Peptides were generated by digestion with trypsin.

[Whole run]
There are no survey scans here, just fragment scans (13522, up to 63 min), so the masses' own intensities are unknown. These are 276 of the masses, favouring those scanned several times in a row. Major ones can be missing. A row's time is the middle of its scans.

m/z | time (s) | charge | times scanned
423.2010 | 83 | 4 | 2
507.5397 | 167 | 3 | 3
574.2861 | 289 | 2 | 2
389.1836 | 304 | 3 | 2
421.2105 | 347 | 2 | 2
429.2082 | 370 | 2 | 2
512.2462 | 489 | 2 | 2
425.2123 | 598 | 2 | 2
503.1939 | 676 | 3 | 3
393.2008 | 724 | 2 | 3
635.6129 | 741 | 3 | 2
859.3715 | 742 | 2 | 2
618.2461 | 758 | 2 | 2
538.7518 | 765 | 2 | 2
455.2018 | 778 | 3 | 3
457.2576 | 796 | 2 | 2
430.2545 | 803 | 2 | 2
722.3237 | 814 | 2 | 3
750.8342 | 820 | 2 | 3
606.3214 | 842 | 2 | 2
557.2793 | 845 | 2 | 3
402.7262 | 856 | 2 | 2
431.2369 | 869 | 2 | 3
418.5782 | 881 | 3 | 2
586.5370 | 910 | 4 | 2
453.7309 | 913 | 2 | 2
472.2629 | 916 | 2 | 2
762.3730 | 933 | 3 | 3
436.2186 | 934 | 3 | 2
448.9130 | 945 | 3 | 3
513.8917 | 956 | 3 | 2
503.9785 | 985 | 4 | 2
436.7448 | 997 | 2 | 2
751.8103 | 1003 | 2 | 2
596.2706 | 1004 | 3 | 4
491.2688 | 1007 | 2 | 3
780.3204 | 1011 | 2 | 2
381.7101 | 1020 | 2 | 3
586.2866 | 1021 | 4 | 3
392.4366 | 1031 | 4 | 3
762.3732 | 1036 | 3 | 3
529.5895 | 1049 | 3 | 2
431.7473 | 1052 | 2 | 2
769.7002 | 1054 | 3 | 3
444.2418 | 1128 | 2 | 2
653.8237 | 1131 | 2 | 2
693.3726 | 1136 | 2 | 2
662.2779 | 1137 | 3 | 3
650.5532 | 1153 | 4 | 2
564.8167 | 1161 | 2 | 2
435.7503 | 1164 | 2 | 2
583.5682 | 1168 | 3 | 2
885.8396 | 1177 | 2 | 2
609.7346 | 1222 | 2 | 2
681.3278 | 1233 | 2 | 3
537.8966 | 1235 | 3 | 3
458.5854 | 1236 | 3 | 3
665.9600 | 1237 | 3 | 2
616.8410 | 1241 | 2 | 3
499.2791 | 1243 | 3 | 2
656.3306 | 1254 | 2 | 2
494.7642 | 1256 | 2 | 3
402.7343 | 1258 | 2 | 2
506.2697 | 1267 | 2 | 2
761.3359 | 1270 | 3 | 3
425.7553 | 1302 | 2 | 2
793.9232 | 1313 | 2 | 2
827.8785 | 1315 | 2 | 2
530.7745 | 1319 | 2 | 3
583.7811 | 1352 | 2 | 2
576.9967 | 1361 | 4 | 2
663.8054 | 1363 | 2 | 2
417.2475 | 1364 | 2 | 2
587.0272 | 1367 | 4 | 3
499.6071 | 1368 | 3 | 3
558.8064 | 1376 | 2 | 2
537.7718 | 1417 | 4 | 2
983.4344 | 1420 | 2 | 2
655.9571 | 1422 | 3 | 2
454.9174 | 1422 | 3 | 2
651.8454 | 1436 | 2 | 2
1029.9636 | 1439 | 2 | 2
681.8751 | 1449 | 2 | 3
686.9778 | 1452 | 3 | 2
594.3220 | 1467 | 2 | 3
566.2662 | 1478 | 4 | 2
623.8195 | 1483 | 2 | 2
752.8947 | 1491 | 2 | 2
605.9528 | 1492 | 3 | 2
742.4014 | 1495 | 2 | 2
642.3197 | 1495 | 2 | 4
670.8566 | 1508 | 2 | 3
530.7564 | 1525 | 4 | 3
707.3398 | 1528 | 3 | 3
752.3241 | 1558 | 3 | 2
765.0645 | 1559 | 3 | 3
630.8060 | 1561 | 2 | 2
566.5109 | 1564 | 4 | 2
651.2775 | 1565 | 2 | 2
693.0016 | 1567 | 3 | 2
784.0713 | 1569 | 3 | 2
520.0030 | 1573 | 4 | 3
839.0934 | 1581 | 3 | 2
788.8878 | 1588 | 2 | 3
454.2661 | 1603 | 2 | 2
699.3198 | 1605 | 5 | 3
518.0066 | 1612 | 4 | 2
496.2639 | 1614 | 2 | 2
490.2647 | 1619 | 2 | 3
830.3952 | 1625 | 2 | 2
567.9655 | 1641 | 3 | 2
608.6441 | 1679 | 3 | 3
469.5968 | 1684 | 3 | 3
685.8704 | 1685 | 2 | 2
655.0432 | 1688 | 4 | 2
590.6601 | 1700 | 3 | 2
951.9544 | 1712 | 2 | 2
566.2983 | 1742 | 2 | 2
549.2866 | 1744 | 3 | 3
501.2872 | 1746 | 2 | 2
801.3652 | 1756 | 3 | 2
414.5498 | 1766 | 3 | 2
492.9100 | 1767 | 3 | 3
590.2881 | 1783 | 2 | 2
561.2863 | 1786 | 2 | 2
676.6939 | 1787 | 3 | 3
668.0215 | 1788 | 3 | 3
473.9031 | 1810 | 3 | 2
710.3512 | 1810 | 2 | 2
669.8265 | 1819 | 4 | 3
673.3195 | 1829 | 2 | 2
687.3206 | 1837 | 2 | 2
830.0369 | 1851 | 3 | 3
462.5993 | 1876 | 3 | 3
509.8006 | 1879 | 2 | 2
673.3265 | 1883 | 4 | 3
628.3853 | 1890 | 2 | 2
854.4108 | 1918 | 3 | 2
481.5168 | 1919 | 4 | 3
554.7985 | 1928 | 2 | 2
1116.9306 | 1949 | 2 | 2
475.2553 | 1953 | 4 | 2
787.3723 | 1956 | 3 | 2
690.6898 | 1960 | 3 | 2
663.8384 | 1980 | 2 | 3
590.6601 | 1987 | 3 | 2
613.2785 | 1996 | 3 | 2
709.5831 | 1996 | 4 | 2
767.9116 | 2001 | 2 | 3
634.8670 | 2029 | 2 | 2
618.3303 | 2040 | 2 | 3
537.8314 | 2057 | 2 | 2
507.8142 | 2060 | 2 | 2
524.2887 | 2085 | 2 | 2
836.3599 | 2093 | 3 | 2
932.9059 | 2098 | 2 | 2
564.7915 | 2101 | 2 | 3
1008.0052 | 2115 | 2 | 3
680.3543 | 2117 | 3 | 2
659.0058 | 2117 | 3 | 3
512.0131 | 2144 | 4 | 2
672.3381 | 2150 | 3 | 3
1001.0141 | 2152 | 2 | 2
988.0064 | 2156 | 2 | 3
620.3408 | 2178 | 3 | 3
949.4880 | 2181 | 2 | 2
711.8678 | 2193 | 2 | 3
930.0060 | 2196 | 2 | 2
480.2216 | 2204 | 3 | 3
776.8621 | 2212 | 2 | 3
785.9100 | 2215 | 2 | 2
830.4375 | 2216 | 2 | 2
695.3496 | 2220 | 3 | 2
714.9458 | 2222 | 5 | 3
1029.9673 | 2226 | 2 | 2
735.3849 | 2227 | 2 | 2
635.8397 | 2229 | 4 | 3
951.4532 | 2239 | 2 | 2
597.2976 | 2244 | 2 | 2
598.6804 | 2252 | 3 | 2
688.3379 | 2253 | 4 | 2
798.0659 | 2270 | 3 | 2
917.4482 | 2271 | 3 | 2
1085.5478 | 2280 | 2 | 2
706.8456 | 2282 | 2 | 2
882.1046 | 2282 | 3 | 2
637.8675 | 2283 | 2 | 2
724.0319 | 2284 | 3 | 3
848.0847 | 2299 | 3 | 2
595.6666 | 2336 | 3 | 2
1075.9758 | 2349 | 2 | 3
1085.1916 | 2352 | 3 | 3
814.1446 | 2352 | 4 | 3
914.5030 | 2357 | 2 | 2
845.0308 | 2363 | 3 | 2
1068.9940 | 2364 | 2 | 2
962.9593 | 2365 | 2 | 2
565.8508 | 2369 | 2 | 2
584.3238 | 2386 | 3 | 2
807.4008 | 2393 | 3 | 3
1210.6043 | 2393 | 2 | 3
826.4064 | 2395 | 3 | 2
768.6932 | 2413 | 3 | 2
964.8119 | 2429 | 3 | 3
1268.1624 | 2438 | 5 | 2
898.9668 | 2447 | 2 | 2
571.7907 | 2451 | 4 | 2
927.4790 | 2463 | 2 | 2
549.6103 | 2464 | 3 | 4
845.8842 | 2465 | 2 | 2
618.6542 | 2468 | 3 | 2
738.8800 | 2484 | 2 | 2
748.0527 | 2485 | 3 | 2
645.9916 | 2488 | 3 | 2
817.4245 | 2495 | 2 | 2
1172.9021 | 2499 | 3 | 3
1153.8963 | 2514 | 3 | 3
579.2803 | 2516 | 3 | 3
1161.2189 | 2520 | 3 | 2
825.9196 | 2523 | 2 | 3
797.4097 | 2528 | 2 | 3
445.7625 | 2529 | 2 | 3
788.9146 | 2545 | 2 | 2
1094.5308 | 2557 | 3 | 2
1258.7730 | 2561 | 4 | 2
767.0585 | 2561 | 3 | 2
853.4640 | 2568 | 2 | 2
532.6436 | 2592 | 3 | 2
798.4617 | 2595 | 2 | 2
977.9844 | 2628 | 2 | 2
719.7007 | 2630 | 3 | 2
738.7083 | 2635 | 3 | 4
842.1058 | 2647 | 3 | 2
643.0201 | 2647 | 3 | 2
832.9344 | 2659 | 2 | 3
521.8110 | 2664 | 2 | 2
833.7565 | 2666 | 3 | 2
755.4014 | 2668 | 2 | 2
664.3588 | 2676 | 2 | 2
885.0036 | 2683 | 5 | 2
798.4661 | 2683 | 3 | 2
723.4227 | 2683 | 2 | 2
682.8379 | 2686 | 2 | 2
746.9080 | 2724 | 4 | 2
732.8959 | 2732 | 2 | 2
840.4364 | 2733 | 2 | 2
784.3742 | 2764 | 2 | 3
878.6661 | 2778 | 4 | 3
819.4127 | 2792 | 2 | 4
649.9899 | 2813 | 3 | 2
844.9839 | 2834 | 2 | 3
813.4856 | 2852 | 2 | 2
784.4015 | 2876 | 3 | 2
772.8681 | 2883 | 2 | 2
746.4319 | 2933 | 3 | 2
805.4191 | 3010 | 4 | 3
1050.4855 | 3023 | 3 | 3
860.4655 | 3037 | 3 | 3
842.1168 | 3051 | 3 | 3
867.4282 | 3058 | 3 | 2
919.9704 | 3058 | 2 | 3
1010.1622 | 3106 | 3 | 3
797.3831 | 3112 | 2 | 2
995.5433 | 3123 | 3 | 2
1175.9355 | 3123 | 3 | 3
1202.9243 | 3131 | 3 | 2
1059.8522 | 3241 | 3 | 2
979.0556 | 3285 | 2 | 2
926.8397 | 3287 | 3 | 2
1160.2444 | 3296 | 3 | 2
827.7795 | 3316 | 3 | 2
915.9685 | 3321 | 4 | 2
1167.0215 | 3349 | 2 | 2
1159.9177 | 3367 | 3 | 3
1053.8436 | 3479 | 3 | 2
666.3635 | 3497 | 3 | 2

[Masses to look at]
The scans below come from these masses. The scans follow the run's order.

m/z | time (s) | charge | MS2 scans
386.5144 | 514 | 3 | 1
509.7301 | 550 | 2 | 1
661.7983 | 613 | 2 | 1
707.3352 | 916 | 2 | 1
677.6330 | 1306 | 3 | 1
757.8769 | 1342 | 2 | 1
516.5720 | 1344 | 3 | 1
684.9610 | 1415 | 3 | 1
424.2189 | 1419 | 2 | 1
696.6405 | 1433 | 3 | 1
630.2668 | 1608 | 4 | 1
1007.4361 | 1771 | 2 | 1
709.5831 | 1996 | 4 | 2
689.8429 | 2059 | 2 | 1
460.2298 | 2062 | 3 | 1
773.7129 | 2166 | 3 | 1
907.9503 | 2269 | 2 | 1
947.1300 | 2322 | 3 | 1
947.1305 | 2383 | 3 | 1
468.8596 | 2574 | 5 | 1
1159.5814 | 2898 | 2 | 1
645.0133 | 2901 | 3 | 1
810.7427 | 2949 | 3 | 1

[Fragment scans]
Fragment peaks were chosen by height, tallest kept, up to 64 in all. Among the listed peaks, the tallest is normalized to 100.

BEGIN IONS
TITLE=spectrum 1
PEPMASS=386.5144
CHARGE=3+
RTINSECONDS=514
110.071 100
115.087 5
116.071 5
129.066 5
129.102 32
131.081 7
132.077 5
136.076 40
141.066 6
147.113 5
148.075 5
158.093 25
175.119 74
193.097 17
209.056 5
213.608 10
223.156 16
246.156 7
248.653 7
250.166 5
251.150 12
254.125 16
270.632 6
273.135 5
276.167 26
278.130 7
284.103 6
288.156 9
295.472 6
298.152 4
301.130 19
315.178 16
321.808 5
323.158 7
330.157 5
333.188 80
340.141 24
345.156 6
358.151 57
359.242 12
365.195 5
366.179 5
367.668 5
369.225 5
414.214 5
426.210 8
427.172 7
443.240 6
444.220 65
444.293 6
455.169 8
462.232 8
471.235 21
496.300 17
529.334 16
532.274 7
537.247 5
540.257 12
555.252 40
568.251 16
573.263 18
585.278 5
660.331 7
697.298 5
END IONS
Top candidate: unknown

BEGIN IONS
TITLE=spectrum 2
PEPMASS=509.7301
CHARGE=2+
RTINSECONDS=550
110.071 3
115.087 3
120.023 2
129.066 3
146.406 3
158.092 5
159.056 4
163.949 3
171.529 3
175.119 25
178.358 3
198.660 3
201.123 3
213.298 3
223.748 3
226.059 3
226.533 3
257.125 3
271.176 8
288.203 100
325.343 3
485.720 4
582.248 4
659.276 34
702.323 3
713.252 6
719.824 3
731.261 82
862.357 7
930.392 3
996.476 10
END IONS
Top candidate: [+42.0106]-MDETPDLR (0.60)
Peak assignments: 158.092 y1-NH3; 175.119 y1; 271.176 y2-NH3; 288.203 y2; 713.252 b6-H2O; 731.261 b6

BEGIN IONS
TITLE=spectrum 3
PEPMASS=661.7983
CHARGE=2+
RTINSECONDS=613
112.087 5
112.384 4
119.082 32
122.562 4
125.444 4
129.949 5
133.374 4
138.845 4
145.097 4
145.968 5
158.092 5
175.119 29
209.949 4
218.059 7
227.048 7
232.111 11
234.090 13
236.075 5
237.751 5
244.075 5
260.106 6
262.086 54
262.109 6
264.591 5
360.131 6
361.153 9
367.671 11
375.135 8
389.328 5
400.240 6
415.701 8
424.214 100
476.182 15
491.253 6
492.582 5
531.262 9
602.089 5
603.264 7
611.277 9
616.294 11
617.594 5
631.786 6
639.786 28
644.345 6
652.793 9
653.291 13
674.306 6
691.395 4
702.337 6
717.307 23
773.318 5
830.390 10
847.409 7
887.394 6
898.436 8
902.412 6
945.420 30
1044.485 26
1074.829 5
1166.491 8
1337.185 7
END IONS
Top candidate: TC[+57.0215]VDINEC[+57.0215]RR (0.99)
Peak assignments: 112.087 immonium R-NH3; 158.092 y1-NH3; 175.119 y1; 232.111 internal C[+57.0215]V-CO; 234.090 a2; 244.075 b2-H2O; 260.106 internal C[+57.0215]V; 262.086 b2; 361.153 b3; 367.671 y5^2+; 375.135 internal C[+57.0215]VD; 415.701 y6-NH3^2+; 424.214 y6^2+; 476.182 b4; 491.253 y3; 531.262 y8^2+; 603.264 y4-NH3; 611.277 y9^2+; 652.793 p-H2O^2+; 653.291 p-NH3^2+; 717.307 y5-NH3; 830.390 y6-NH3; 945.420 y7-NH3; 1044.485 y8-NH3

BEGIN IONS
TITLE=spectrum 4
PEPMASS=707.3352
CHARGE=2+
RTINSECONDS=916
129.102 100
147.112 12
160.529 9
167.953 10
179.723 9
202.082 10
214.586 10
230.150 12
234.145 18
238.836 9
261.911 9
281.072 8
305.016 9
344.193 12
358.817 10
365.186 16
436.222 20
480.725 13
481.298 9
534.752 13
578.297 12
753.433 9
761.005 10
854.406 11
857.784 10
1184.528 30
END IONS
Top candidate: TKNSEEFAAAMSK (0.99)
Peak assignments: 129.102 y1-H2O; 147.112 y1; 230.150 b2; 234.145 y2; 344.193 b3; 365.186 y3; 436.222 y4; 480.725 b9-H2O^2+; 578.297 y6; 854.406 y8; 1184.528 y11

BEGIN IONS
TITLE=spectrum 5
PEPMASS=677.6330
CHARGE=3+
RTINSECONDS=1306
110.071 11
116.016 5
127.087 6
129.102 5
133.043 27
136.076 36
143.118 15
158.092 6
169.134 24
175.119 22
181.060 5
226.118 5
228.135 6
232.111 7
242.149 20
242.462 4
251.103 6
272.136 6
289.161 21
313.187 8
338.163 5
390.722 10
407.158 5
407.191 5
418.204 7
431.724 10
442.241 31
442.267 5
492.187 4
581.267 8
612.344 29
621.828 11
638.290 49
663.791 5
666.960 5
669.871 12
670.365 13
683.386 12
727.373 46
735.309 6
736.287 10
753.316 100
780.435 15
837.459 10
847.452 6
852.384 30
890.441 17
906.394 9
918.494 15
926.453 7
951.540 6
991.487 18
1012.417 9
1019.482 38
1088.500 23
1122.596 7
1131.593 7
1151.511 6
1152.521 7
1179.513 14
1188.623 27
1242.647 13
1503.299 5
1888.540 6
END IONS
Top candidate: LNDRLDYEC[+57.0215]VDGYENR (0.99)
Peak assignments: 133.043 immonium C(cam); 136.076 immonium Y; 158.092 y1-NH3; 175.119 y1; 228.135 b2; 272.136 y2-NH3; 289.161 y2; 407.158 internal YEN; 418.204 y3; 581.267 y4; 612.344 b5; 638.290 y5; 727.373 b6; 735.309 y6-H2O; 736.287 y6-NH3; 753.316 y6; 852.384 y7; 890.441 b7; 991.487 a8; 1012.417 y8; 1019.482 b8; 1151.511 a9; 1152.521 a9 iso1; 1179.513 b9

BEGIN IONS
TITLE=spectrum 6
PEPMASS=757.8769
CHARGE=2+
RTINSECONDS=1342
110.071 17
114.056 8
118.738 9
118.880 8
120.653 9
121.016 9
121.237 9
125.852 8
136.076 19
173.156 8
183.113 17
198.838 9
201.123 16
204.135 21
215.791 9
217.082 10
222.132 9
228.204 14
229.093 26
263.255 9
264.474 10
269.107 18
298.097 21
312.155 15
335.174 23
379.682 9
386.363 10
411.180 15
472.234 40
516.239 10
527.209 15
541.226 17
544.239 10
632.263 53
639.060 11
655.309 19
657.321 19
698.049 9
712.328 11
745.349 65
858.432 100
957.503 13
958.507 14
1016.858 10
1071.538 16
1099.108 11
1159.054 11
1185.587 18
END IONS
Top candidate: ISENNVIIC[+57.0215]HMGK (0.99)
Peak assignments: 110.071 immonium H; 183.113 b2-H2O; 201.123 b2; 204.135 y2; 217.082 internal SE; 229.093 internal NN; 269.107 internal HM; 298.097 internal C[+57.0215]H; 312.155 b3-H2O; 335.174 y3; 411.180 internal IC[+57.0215]H; 472.234 y4; 541.226 b5-NH3; 632.263 y5; 657.321 b6; 745.349 y6; 858.432 y7; 957.503 y8; 958.507 y8 iso1; 1071.538 y9; 1185.587 y10

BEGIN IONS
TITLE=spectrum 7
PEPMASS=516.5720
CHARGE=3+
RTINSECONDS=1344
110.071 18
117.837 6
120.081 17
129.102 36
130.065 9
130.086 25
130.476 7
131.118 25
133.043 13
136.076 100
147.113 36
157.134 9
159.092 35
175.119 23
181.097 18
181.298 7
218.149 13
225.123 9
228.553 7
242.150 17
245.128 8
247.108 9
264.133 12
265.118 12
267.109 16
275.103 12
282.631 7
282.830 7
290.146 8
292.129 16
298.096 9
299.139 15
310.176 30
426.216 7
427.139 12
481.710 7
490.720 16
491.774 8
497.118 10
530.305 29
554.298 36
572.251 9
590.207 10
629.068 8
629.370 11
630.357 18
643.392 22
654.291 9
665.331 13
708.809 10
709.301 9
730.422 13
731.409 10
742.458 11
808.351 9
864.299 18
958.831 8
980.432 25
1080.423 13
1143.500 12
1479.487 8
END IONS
Top candidate: IQYYC[+57.0215]HEPFYK (0.99)
Peak assignments: 110.071 immonium H; 120.081 immonium F; 129.102 y1-H2O; 130.086 y1-NH3; 133.043 immonium C(cam); 136.076 immonium Y; 147.113 y1; 225.123 b2-NH3; 242.150 b2; 245.128 internal PF; 264.133 internal QY-CO; 267.109 internal HE; 292.129 internal QY; 298.096 internal C[+57.0215]H; 310.176 y2; 427.139 internal C[+57.0215]HE; 481.710 y7-H2O^2+; 490.720 y7^2+; 554.298 y4; 572.251 y8^2+; 590.207 internal YC[+57.0215]HE; 665.331 y5-H2O; 708.809 y10-H2O^2+; 709.301 y10-NH3^2+; 980.432 y7; 1143.500 y8

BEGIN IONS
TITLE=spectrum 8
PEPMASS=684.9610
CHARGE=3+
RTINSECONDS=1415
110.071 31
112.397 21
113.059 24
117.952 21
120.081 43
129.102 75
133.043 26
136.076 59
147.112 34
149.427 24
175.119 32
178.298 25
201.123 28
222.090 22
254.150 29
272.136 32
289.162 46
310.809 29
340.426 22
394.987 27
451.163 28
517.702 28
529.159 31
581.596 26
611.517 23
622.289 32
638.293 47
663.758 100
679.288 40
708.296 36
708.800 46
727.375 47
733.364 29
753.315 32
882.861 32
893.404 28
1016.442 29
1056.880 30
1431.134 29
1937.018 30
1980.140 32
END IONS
Top candidate: LNDRLDYEC[+57.0215]VDGYENR, carrying a sodium ion in place of a proton (+21.982 Da) at an undetermined site (0.40)
Peak assignments: 133.043 immonium C(cam); 136.076 immonium Y; 175.119 y1; 272.136 y2-NH3; 289.162 y2; 638.293 y5; 663.758 y10^2+; 679.288 p-NH3^3+; 708.296 b11^2+; 708.800 b11^2+ iso1; 727.375 b6; 753.315 y6; 882.861 b14^2+

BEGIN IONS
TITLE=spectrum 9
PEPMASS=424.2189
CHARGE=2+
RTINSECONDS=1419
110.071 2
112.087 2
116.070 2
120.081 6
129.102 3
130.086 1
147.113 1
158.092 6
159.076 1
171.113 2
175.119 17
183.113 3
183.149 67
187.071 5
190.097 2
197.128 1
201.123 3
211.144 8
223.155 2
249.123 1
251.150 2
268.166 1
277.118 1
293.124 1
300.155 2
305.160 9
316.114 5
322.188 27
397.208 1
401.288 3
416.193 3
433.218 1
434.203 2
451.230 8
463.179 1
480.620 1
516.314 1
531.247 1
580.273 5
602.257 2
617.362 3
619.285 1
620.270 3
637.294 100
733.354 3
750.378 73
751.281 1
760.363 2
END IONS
Top candidate: PLGEEFR (0.99)
Peak assignments: 112.087 immonium R-NH3; 120.081 immonium F; 158.092 y1-NH3; 159.076 internal GE-CO; 171.113 internal LG; 175.119 y1; 183.149 a2; 187.071 internal GE; 211.144 b2; 249.123 internal EF-CO; 268.166 b3; 277.118 internal EF; 300.155 internal LGE; 305.160 y2-NH3; 316.114 internal GEE; 322.188 y2; 397.208 b4; 433.218 y3-H2O; 434.203 y3-NH3; 451.230 y3; 463.179 internal GEEF; 580.273 y4; 619.285 y5-H2O; 620.270 y5-NH3; 637.294 y5; 733.354 y6-NH3; 750.378 y6

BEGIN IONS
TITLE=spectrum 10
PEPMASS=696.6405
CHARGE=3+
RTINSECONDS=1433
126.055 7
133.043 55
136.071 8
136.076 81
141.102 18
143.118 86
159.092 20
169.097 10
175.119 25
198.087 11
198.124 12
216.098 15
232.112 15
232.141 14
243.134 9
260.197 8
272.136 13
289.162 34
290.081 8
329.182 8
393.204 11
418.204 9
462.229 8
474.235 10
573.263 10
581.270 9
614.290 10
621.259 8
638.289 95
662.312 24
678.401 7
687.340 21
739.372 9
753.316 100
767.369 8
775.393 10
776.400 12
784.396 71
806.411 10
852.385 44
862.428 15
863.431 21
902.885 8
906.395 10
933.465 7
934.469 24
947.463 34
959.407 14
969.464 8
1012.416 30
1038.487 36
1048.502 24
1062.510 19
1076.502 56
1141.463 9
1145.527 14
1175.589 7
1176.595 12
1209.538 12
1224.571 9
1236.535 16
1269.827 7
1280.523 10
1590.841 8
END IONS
Against scan 5, the neutral mass is about 57.02 Da heavier. The peaks in common include scan 5's y1, y2, y3, y4, y5, y6, y7 and y8. Shifted by that mass: that scan's b6 to 784.396, b7 to 947.463, b8 to 1076.502, b9 to 1236.535.
Top candidate: [+57.0215]-LNDRLDYEC[+57.0215]VDGYENR (0.85)
Peak assignments: 133.043 immonium C(cam); 136.076 immonium Y; 143.118 a1; 175.119 y1; 272.136 y2-NH3; 289.162 y2; 290.081 internal EC[+57.0215]; 418.204 y3; 474.235 b7^2+; 581.270 y4; 621.259 y5-NH3; 638.289 y5; 753.316 y6; 767.369 b6-NH3; 784.396 b6; 852.385 y7; 947.463 b7; 959.407 y15^2+; 1012.416 y8; 1048.502 a8; 1076.502 b8; 1141.463 y9; 1236.535 b9

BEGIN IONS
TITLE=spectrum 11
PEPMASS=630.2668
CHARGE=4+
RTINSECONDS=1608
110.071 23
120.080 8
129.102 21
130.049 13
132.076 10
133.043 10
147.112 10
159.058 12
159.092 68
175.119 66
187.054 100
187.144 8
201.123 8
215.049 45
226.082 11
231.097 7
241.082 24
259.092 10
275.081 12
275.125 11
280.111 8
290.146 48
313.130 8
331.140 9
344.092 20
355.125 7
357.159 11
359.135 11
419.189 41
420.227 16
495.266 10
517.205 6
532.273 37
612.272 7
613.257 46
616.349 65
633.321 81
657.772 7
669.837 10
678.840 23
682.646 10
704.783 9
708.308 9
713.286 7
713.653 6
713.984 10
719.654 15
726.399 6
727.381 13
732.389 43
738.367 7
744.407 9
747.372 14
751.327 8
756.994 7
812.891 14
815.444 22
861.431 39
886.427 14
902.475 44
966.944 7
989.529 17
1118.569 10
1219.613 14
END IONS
Top candidate: C[+39.9949]AEENC[+57.0215]FMHHTEKEVTLEDR (0.75)
Peak assignments: 110.071 immonium H; 120.080 immonium F; 133.043 immonium C(cam); 175.119 y1; 187.054 a2; 201.123 internal VT; 215.049 b2; 231.097 internal TE; 241.082 internal EE-H2O; 259.092 internal EE; 275.081 internal NC[+57.0215]; 275.125 internal HH; 290.146 y2; 344.092 b3; 419.189 y3; 495.266 y8^2+; 532.273 y4; 633.321 y5; 669.837 y11-H2O^2+; 678.840 y11^2+; 682.646 y16^3+; 732.389 y6; 738.367 y12-H2O^2+; 747.372 y12^2+; 812.891 y13^2+; 861.431 y7; 886.427 y14^2+; 989.529 y8; 1118.569 y9; 1219.613 y10

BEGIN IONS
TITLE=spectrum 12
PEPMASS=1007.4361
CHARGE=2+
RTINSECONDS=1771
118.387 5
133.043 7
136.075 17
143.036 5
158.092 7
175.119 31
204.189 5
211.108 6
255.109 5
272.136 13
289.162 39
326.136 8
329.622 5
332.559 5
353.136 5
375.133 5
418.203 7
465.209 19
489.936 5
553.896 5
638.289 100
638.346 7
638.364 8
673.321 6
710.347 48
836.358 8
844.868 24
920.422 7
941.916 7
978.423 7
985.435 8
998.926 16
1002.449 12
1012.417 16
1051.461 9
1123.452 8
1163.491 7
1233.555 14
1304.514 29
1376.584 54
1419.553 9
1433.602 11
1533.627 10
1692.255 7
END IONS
Compared with scan 5, the neutral mass is about 17.02 Da lighter. The peaks in common include that scan's y1, y2, y3, y5 and y8. Moved by the same mass: that scan's b6 to 710.347, b8 to 1002.449.
Top candidate: LN[-17.0265]DRLDYEC[+57.0215]VDGYENR (0.70)
Peak assignments: 133.043 immonium C(cam); 136.075 immonium Y; 158.092 y1-NH3; 175.119 y1; 211.108 b2; 272.136 y2-NH3; 289.162 y2; 326.136 b3; 375.133 internal C[+57.0215]VD; 418.203 y3; 465.209 b4-NH3; 638.289 y5; 710.347 b6; 836.358 y13-NH3^2+; 844.868 y13^2+; 985.435 b8-NH3; 998.926 p-NH3^2+; 1002.449 b8; 1012.417 y8; 1123.452 y9-H2O; 1304.514 y10; 1376.584 b11; 1419.553 y11; 1433.602 b12

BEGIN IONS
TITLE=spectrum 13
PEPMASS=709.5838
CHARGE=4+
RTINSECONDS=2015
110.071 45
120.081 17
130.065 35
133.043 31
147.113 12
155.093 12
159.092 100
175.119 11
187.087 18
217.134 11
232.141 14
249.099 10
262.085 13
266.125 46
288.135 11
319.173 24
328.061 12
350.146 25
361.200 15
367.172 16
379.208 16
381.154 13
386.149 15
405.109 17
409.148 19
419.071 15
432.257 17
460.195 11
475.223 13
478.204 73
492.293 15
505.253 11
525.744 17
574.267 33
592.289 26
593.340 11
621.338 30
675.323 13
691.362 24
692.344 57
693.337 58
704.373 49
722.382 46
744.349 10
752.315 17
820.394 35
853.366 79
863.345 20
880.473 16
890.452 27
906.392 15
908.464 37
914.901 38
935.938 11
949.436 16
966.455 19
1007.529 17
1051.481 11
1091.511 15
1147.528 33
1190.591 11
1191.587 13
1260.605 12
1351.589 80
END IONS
Top candidate: HQLLETWVPDHQPC[+57.0215]QIC[+57.0215]TC[+57.0215]LSGR (0.99)
Peak assignments: 110.071 immonium H; 133.043 immonium C(cam); 159.092 immonium W; 175.119 y1; 232.141 y2; 249.099 b2-NH3; 262.085 internal C[+57.0215]T; 266.125 b2; 288.135 y5-NH3^2+; 319.173 y3; 350.146 internal PDH; 361.200 b3-H2O; 379.208 b3; 381.154 internal DHQ; 386.149 internal QPC[+57.0215]; 432.257 y4; 475.223 y8-NH3^2+; 478.204 internal PDHQ; 492.293 b4; 592.289 y5; 593.340 a5; 621.338 b5; 675.323 y6-H2O; 693.337 y6; 704.373 b6-H2O; 722.382 b6; 853.366 y7; 880.473 a7; 890.452 b7-H2O; 906.392 y15-NH3^2+; 908.464 b7; 914.901 y15^2+; 949.436 y8-NH3; 966.455 y8; 1007.529 b8; 1351.589 y11

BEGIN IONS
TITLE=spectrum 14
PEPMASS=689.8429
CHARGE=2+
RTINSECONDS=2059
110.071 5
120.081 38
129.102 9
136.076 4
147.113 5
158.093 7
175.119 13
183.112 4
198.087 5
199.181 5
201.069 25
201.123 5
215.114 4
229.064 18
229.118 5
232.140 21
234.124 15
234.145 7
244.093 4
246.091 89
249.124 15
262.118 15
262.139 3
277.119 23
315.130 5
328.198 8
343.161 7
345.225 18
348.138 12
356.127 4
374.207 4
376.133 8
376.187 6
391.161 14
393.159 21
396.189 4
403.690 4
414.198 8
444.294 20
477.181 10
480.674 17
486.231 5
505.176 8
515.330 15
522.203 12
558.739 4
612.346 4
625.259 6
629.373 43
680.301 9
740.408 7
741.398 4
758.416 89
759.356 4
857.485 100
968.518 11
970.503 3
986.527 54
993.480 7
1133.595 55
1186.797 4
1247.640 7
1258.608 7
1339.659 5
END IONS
Top candidate: MNFEVENAVLGR (0.99)
Peak assignments: 120.081 immonium F; 158.093 y1-NH3; 175.119 y1; 201.123 internal EV-CO; 215.114 y2-NH3; 229.064 b2-NH3; 229.118 internal EV; 232.140 y2; 234.124 internal NF-CO; 244.093 internal EN; 246.091 b2; 249.124 internal FE-CO; 262.118 internal NF; 277.119 internal FE; 315.130 internal ENA; 328.198 y3-NH3; 343.161 internal VEN; 345.225 y3; 376.133 b3-NH3; 376.187 internal FEV; 391.161 internal NFE; 393.159 b3; 414.198 internal VENA; 444.294 y4; 505.176 b4-NH3; 515.330 y5; 522.203 b4; 612.346 y6-NH3; 629.373 y6; 740.408 y7-H2O; 758.416 y7; 857.485 y8; 968.518 y9-H2O; 986.527 y9; 1133.595 y10; 1247.640 y11

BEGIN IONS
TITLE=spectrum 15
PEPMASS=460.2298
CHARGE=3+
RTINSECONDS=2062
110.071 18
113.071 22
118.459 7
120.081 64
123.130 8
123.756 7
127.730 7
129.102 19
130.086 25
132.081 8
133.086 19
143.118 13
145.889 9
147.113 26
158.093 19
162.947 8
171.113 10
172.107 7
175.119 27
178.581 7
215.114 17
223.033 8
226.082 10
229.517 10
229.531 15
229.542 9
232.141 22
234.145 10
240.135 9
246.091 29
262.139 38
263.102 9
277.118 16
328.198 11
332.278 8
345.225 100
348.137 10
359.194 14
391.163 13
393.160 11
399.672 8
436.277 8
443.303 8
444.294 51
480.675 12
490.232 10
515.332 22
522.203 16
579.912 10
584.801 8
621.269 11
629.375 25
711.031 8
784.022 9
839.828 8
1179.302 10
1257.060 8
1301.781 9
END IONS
Same neutral mass as scan 14, in a different charge state and at about the same time. Recurring here: that scan's b3, b4, y1, y2, y3, y4, y5 and y6.
Top candidate: MNFEVENAVLGR (0.99)
Peak assignments: 120.081 immonium F; 143.118 internal AV-CO; 158.093 y1-NH3; 171.113 internal AV; 175.119 y1; 215.114 y2-NH3; 232.141 y2; 246.091 b2; 277.118 internal FE; 328.198 y3-NH3; 345.225 y3; 391.163 internal NFE; 393.160 b3; 444.294 y4; 490.232 internal NFEV; 515.332 y5; 522.203 b4; 621.269 b5; 629.375 y6

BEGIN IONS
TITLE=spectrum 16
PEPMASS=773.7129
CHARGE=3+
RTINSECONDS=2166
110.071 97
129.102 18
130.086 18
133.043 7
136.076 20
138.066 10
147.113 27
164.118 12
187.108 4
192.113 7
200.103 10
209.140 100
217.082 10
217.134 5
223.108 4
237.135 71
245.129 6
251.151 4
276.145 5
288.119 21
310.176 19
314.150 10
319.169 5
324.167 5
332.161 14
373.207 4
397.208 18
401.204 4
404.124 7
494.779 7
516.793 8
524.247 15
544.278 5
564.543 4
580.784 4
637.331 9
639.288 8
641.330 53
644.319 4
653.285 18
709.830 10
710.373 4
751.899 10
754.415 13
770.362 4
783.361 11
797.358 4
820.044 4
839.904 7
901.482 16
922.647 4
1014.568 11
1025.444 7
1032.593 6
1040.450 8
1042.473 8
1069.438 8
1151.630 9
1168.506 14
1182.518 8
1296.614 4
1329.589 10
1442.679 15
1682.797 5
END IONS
Top candidate: HVSEAIC[+57.0215]NEQHLFLPFSYK (0.99)
Peak assignments: 110.071 immonium H; 129.102 y1-H2O; 130.086 y1-NH3; 133.043 immonium C(cam); 136.076 immonium Y; 147.113 y1; 187.108 internal VS; 209.140 a2; 217.082 internal SE; 217.134 internal PF-CO; 237.135 b2; 245.129 internal PF; 251.151 internal HL; 288.119 internal SEA; 310.176 y2; 314.150 internal PFS-H2O; 319.169 b6^2+; 324.167 b3; 332.161 internal PFS; 397.208 y3; 401.204 internal SEAI; 404.124 internal C[+57.0215]NE; 524.247 b5; 544.278 y4; 637.331 b6; 641.330 y5; 653.285 b11^2+; 709.830 b12^2+; 754.415 y6; 783.361 b13^2+; 797.358 b7; 839.904 b14^2+; 901.482 y7; 1014.568 y8; 1040.450 b9; 1151.630 y9; 1168.506 b10; 1682.797 y13

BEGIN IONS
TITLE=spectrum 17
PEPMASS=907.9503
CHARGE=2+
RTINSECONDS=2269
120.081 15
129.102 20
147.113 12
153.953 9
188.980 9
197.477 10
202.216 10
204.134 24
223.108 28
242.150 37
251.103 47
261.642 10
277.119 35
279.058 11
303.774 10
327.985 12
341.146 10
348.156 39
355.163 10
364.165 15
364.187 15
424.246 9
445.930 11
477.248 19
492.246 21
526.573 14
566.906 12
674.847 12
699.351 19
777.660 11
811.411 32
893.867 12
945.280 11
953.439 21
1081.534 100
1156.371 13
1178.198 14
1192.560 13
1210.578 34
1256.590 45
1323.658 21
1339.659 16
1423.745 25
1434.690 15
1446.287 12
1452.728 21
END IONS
Top candidate: SYIQLEPVADTVIC[+57.0215]GK plus a sodium ion in place of a proton (+21.982 Da), site not determined (0.90)
Peak assignments: 129.102 y1-H2O; 147.113 y1; 204.134 y2; 223.108 a2; 251.103 b2; 364.165 y3; 364.187 b3; 477.248 y4; 492.246 b4; 1081.534 y10; 1192.560 y11-H2O; 1210.578 y11; 1323.658 y12

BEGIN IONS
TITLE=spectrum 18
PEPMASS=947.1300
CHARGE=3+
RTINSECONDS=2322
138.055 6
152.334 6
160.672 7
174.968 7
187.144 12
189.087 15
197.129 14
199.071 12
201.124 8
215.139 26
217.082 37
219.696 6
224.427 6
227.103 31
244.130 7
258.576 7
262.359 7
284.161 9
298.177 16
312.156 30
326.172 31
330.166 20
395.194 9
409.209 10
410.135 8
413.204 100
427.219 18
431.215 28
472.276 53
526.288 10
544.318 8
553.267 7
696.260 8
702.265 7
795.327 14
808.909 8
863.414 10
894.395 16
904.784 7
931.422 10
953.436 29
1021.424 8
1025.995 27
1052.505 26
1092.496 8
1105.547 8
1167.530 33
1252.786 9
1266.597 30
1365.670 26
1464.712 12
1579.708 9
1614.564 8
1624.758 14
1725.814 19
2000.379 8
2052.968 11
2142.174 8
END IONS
Top candidate: DTLTISGTPEVTC[+57.0215]VVVDVGH[+57.0215]DDPEVK (0.35); DTLTISGTPEVTC[+57.0215]VVVDVGHDD[+57.0215]PEVK (0.20); DTLTISGTPEVTC[+57.0215]VVVDVGHD[+57.0215]DPEVK (0.15)
The fragments leave the site open.
Peak assignments, assuming the first: 187.144 internal TL-CO; 189.087 a2; 197.129 internal TL-H2O; 199.071 b2-H2O; 201.124 internal IS; 215.139 internal TL; 217.082 b2; 227.103 internal PE; 312.156 b3-H2O; 326.172 internal PEV; 330.166 b3; 413.204 b4-H2O; 427.219 internal TPEV; 431.215 b4; 472.276 y4; 526.288 b5-H2O; 863.414 y15^2+; 953.436 y8; 1025.995 y18^2+; 1052.505 y9; 1167.530 y10; 1266.597 y11; 1365.670 y12; 1624.758 y14; 1725.814 y15

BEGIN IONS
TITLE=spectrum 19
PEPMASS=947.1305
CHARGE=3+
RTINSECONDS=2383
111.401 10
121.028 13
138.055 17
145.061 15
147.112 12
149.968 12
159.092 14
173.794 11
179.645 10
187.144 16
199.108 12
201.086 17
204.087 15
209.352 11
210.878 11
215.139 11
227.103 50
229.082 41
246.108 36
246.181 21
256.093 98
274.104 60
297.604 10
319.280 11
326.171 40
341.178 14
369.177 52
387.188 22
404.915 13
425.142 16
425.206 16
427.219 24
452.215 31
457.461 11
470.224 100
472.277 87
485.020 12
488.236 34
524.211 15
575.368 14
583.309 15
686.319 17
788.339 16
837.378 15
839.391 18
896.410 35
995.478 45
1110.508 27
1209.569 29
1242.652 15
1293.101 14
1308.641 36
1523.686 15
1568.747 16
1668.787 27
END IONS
Top candidate: [+57.0215]-DTLTISGTPEVTC[+57.0215]VVVDVGHDDPEVK (0.70)
Peak assignments: 145.061 a1; 147.112 y1; 187.144 internal TL-CO; 199.108 internal TP; 215.139 internal TL; 227.103 internal PE; 246.108 a2; 246.181 y2; 256.093 b2-H2O; 274.104 b2; 326.171 internal PEV; 369.177 b3-H2O; 387.188 b3; 425.142 internal GHDD; 427.219 internal TPEV; 470.224 b4-H2O; 472.277 y4; 488.236 b4; 583.309 b5-H2O; 686.319 internal PEVTC[+57.0215]V; 839.391 y7; 896.410 y8; 995.478 y9; 1110.508 y10; 1209.569 y11; 1308.641 y12; 1668.787 y15

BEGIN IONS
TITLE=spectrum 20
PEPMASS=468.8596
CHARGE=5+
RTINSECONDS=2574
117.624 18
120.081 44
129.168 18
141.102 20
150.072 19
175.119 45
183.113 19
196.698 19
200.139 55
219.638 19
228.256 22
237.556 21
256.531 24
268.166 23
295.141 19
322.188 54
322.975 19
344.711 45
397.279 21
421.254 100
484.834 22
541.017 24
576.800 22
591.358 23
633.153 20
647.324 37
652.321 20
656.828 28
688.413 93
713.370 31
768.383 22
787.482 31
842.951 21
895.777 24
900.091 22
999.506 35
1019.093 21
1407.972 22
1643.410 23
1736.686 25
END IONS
Top candidate: ITHYHLSFPTNIQVPAVVFR selected as M+1 (0.80); ITHYHLSFPTN[+0.9840]IQVPAVVFR (0.05)
Either deamidation, or the instrument picked a heavier isotope.
Peak assignments, assuming the first: 120.081 immonium F; 175.119 y1; 268.166 internal VPA; 322.188 y2; 344.711 y6^2+; 421.254 y3; 591.358 y5; 647.324 b11-H2O^2+; 652.321 b5; 688.413 y6; 768.383 b13-NH3^2+; 787.482 y7; 999.506 b8

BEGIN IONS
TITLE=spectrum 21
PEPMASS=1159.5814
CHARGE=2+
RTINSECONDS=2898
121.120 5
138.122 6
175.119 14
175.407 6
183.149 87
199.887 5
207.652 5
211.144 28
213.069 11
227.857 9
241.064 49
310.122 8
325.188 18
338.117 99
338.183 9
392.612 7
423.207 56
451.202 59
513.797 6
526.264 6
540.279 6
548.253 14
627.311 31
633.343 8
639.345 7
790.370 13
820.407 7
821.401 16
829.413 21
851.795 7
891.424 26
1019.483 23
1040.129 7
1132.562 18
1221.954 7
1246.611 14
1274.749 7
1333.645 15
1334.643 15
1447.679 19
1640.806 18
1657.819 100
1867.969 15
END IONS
Top candidate: C[+39.9949]PPLPLPLNSNLQTYSTTYR (0.75)
Peak assignments: 175.119 y1; 183.149 internal PL-CO; 211.144 internal PL; 213.069 a2; 241.064 b2; 310.122 a3; 325.188 internal PLN; 338.117 b3; 338.183 y2; 423.207 a4; 451.202 b4; 526.264 internal PLNSN; 540.279 y4; 548.253 b5; 627.311 y5; 639.345 internal PLNSNL; 790.370 y6; 820.407 y14-H2O^2+; 829.413 y14^2+; 891.424 y7; 1019.483 y8; 1132.562 y9; 1246.611 y10; 1333.645 y11; 1334.643 y11 iso1; 1447.679 y12; 1640.806 y14-NH3; 1657.819 y14; 1867.969 y16

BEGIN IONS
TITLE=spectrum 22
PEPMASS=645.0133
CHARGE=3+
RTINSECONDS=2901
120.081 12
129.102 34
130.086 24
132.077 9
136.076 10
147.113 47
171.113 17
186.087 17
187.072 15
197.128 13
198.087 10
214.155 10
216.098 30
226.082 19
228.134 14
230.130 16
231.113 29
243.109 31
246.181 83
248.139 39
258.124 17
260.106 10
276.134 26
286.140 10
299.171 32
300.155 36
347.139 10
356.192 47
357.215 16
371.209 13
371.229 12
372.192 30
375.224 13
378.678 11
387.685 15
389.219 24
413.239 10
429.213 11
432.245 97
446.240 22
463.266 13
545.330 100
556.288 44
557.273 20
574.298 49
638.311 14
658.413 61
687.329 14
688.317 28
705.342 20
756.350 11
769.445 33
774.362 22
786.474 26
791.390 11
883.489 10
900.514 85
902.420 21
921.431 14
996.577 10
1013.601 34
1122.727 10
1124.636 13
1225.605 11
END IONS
Top candidate: QFLGQMSQLNQLLGEVK (0.99)
Peak assignments: 120.081 immonium F; 129.102 y1-H2O; 130.086 y1-NH3; 147.113 y1; 171.113 internal LG; 186.087 internal GQ; 187.072 internal GE; 198.087 internal SQ-H2O; 216.098 internal SQ; 228.134 internal LN; 243.109 internal NQ; 246.181 y2; 248.139 a2; 258.124 b2-H2O; 260.106 internal QM; 276.134 b2; 286.140 internal GEV; 299.171 internal LGQ; 300.155 internal LGE; 347.139 internal QMS; 356.192 internal QLN; 357.215 y3-H2O; 371.209 b3-H2O; 372.192 b3-NH3; 375.224 y3; 389.219 b3; 413.239 internal LLGE; 429.213 b4-NH3; 432.245 y4; 446.240 b4; 545.330 y5; 556.288 b5-H2O; 557.273 b5-NH3; 574.298 b5; 658.413 y6; 687.329 b6-H2O; 688.317 b6-NH3; 705.342 b6; 769.445 y7-NH3; 774.362 b7-H2O; 786.474 y7; 883.489 y8-NH3; 900.514 y8; 902.420 b8-H2O; 996.577 y9-NH3; 1013.601 y9; 1124.636 y10-NH3

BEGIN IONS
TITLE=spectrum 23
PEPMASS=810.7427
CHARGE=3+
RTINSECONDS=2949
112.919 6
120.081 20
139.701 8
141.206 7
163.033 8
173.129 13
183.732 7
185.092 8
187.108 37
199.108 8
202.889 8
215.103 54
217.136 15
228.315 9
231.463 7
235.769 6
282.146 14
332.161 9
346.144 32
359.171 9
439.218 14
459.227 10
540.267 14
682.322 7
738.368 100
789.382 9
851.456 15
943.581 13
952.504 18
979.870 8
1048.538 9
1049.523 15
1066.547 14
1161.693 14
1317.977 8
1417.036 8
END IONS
Top candidate: DVMLQTTFLDSINTLPTTYEK (0.99)
Peak assignments: 120.081 immonium F; 187.108 a2; 199.108 internal PT; 215.103 b2; 346.144 b3; 439.218 y3; 459.227 b4; 540.267 y4; 738.368 y6; 789.382 b7; 851.456 y7; 952.504 y8; 1048.538 y9-H2O; 1049.523 b9; 1066.547 y9

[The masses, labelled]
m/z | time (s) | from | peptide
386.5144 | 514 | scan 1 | unlabelled
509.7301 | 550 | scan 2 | [+42.0106]-MDETPDLR (uncertain)
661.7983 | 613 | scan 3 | TC[+57.0215]VDINEC[+57.0215]RR
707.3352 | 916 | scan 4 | TKNSEEFAAAMSK
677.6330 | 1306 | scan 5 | LNDRLDYEC[+57.0215]VDGYENR
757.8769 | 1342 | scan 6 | ISENNVIIC[+57.0215]HMGK
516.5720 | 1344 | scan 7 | IQYYC[+57.0215]HEPFYK
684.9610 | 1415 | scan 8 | LNDRLDYEC[+57.0215]VDGYENR plus a sodium ion in place of a proton (+21.982 Da), site not determined (only a guess)
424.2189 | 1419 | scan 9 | PLGEEFR
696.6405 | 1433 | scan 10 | [+57.0215]-LNDRLDYEC[+57.0215]VDGYENR
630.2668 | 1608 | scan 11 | C[+39.9949]AEENC[+57.0215]FMHHTEKEVTLEDR (uncertain)
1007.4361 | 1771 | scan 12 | LN[-17.0265]DRLDYEC[+57.0215]VDGYENR (uncertain)
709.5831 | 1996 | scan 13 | HQLLETWVPDHQPC[+57.0215]QIC[+57.0215]TC[+57.0215]LSGR
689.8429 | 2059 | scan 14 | MNFEVENAVLGR
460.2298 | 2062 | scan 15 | MNFEVENAVLGR
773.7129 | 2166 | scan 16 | HVSEAIC[+57.0215]NEQHLFLPFSYK
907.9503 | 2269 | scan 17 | SYIQLEPVADTVIC[+57.0215]GK with a sodium ion in place of a proton (+21.982 Da); the site is not settled
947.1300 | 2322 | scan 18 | DTLTISGTPEVTC[+57.0215]VVVDVGH[+57.0215]DDPEVK (only a guess)
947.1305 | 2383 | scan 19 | [+57.0215]-DTLTISGTPEVTC[+57.0215]VVVDVGHDDPEVK (uncertain)
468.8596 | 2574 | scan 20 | ITHYHLSFPTNIQVPAVVFR selected as M+1 (uncertain)
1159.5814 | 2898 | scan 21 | C[+39.9949]PPLPLPLNSNLQTYSTTYR (uncertain)
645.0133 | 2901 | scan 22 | QFLGQMSQLNQLLGEVK
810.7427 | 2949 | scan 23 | DVMLQTTFLDSINTLPTTYEK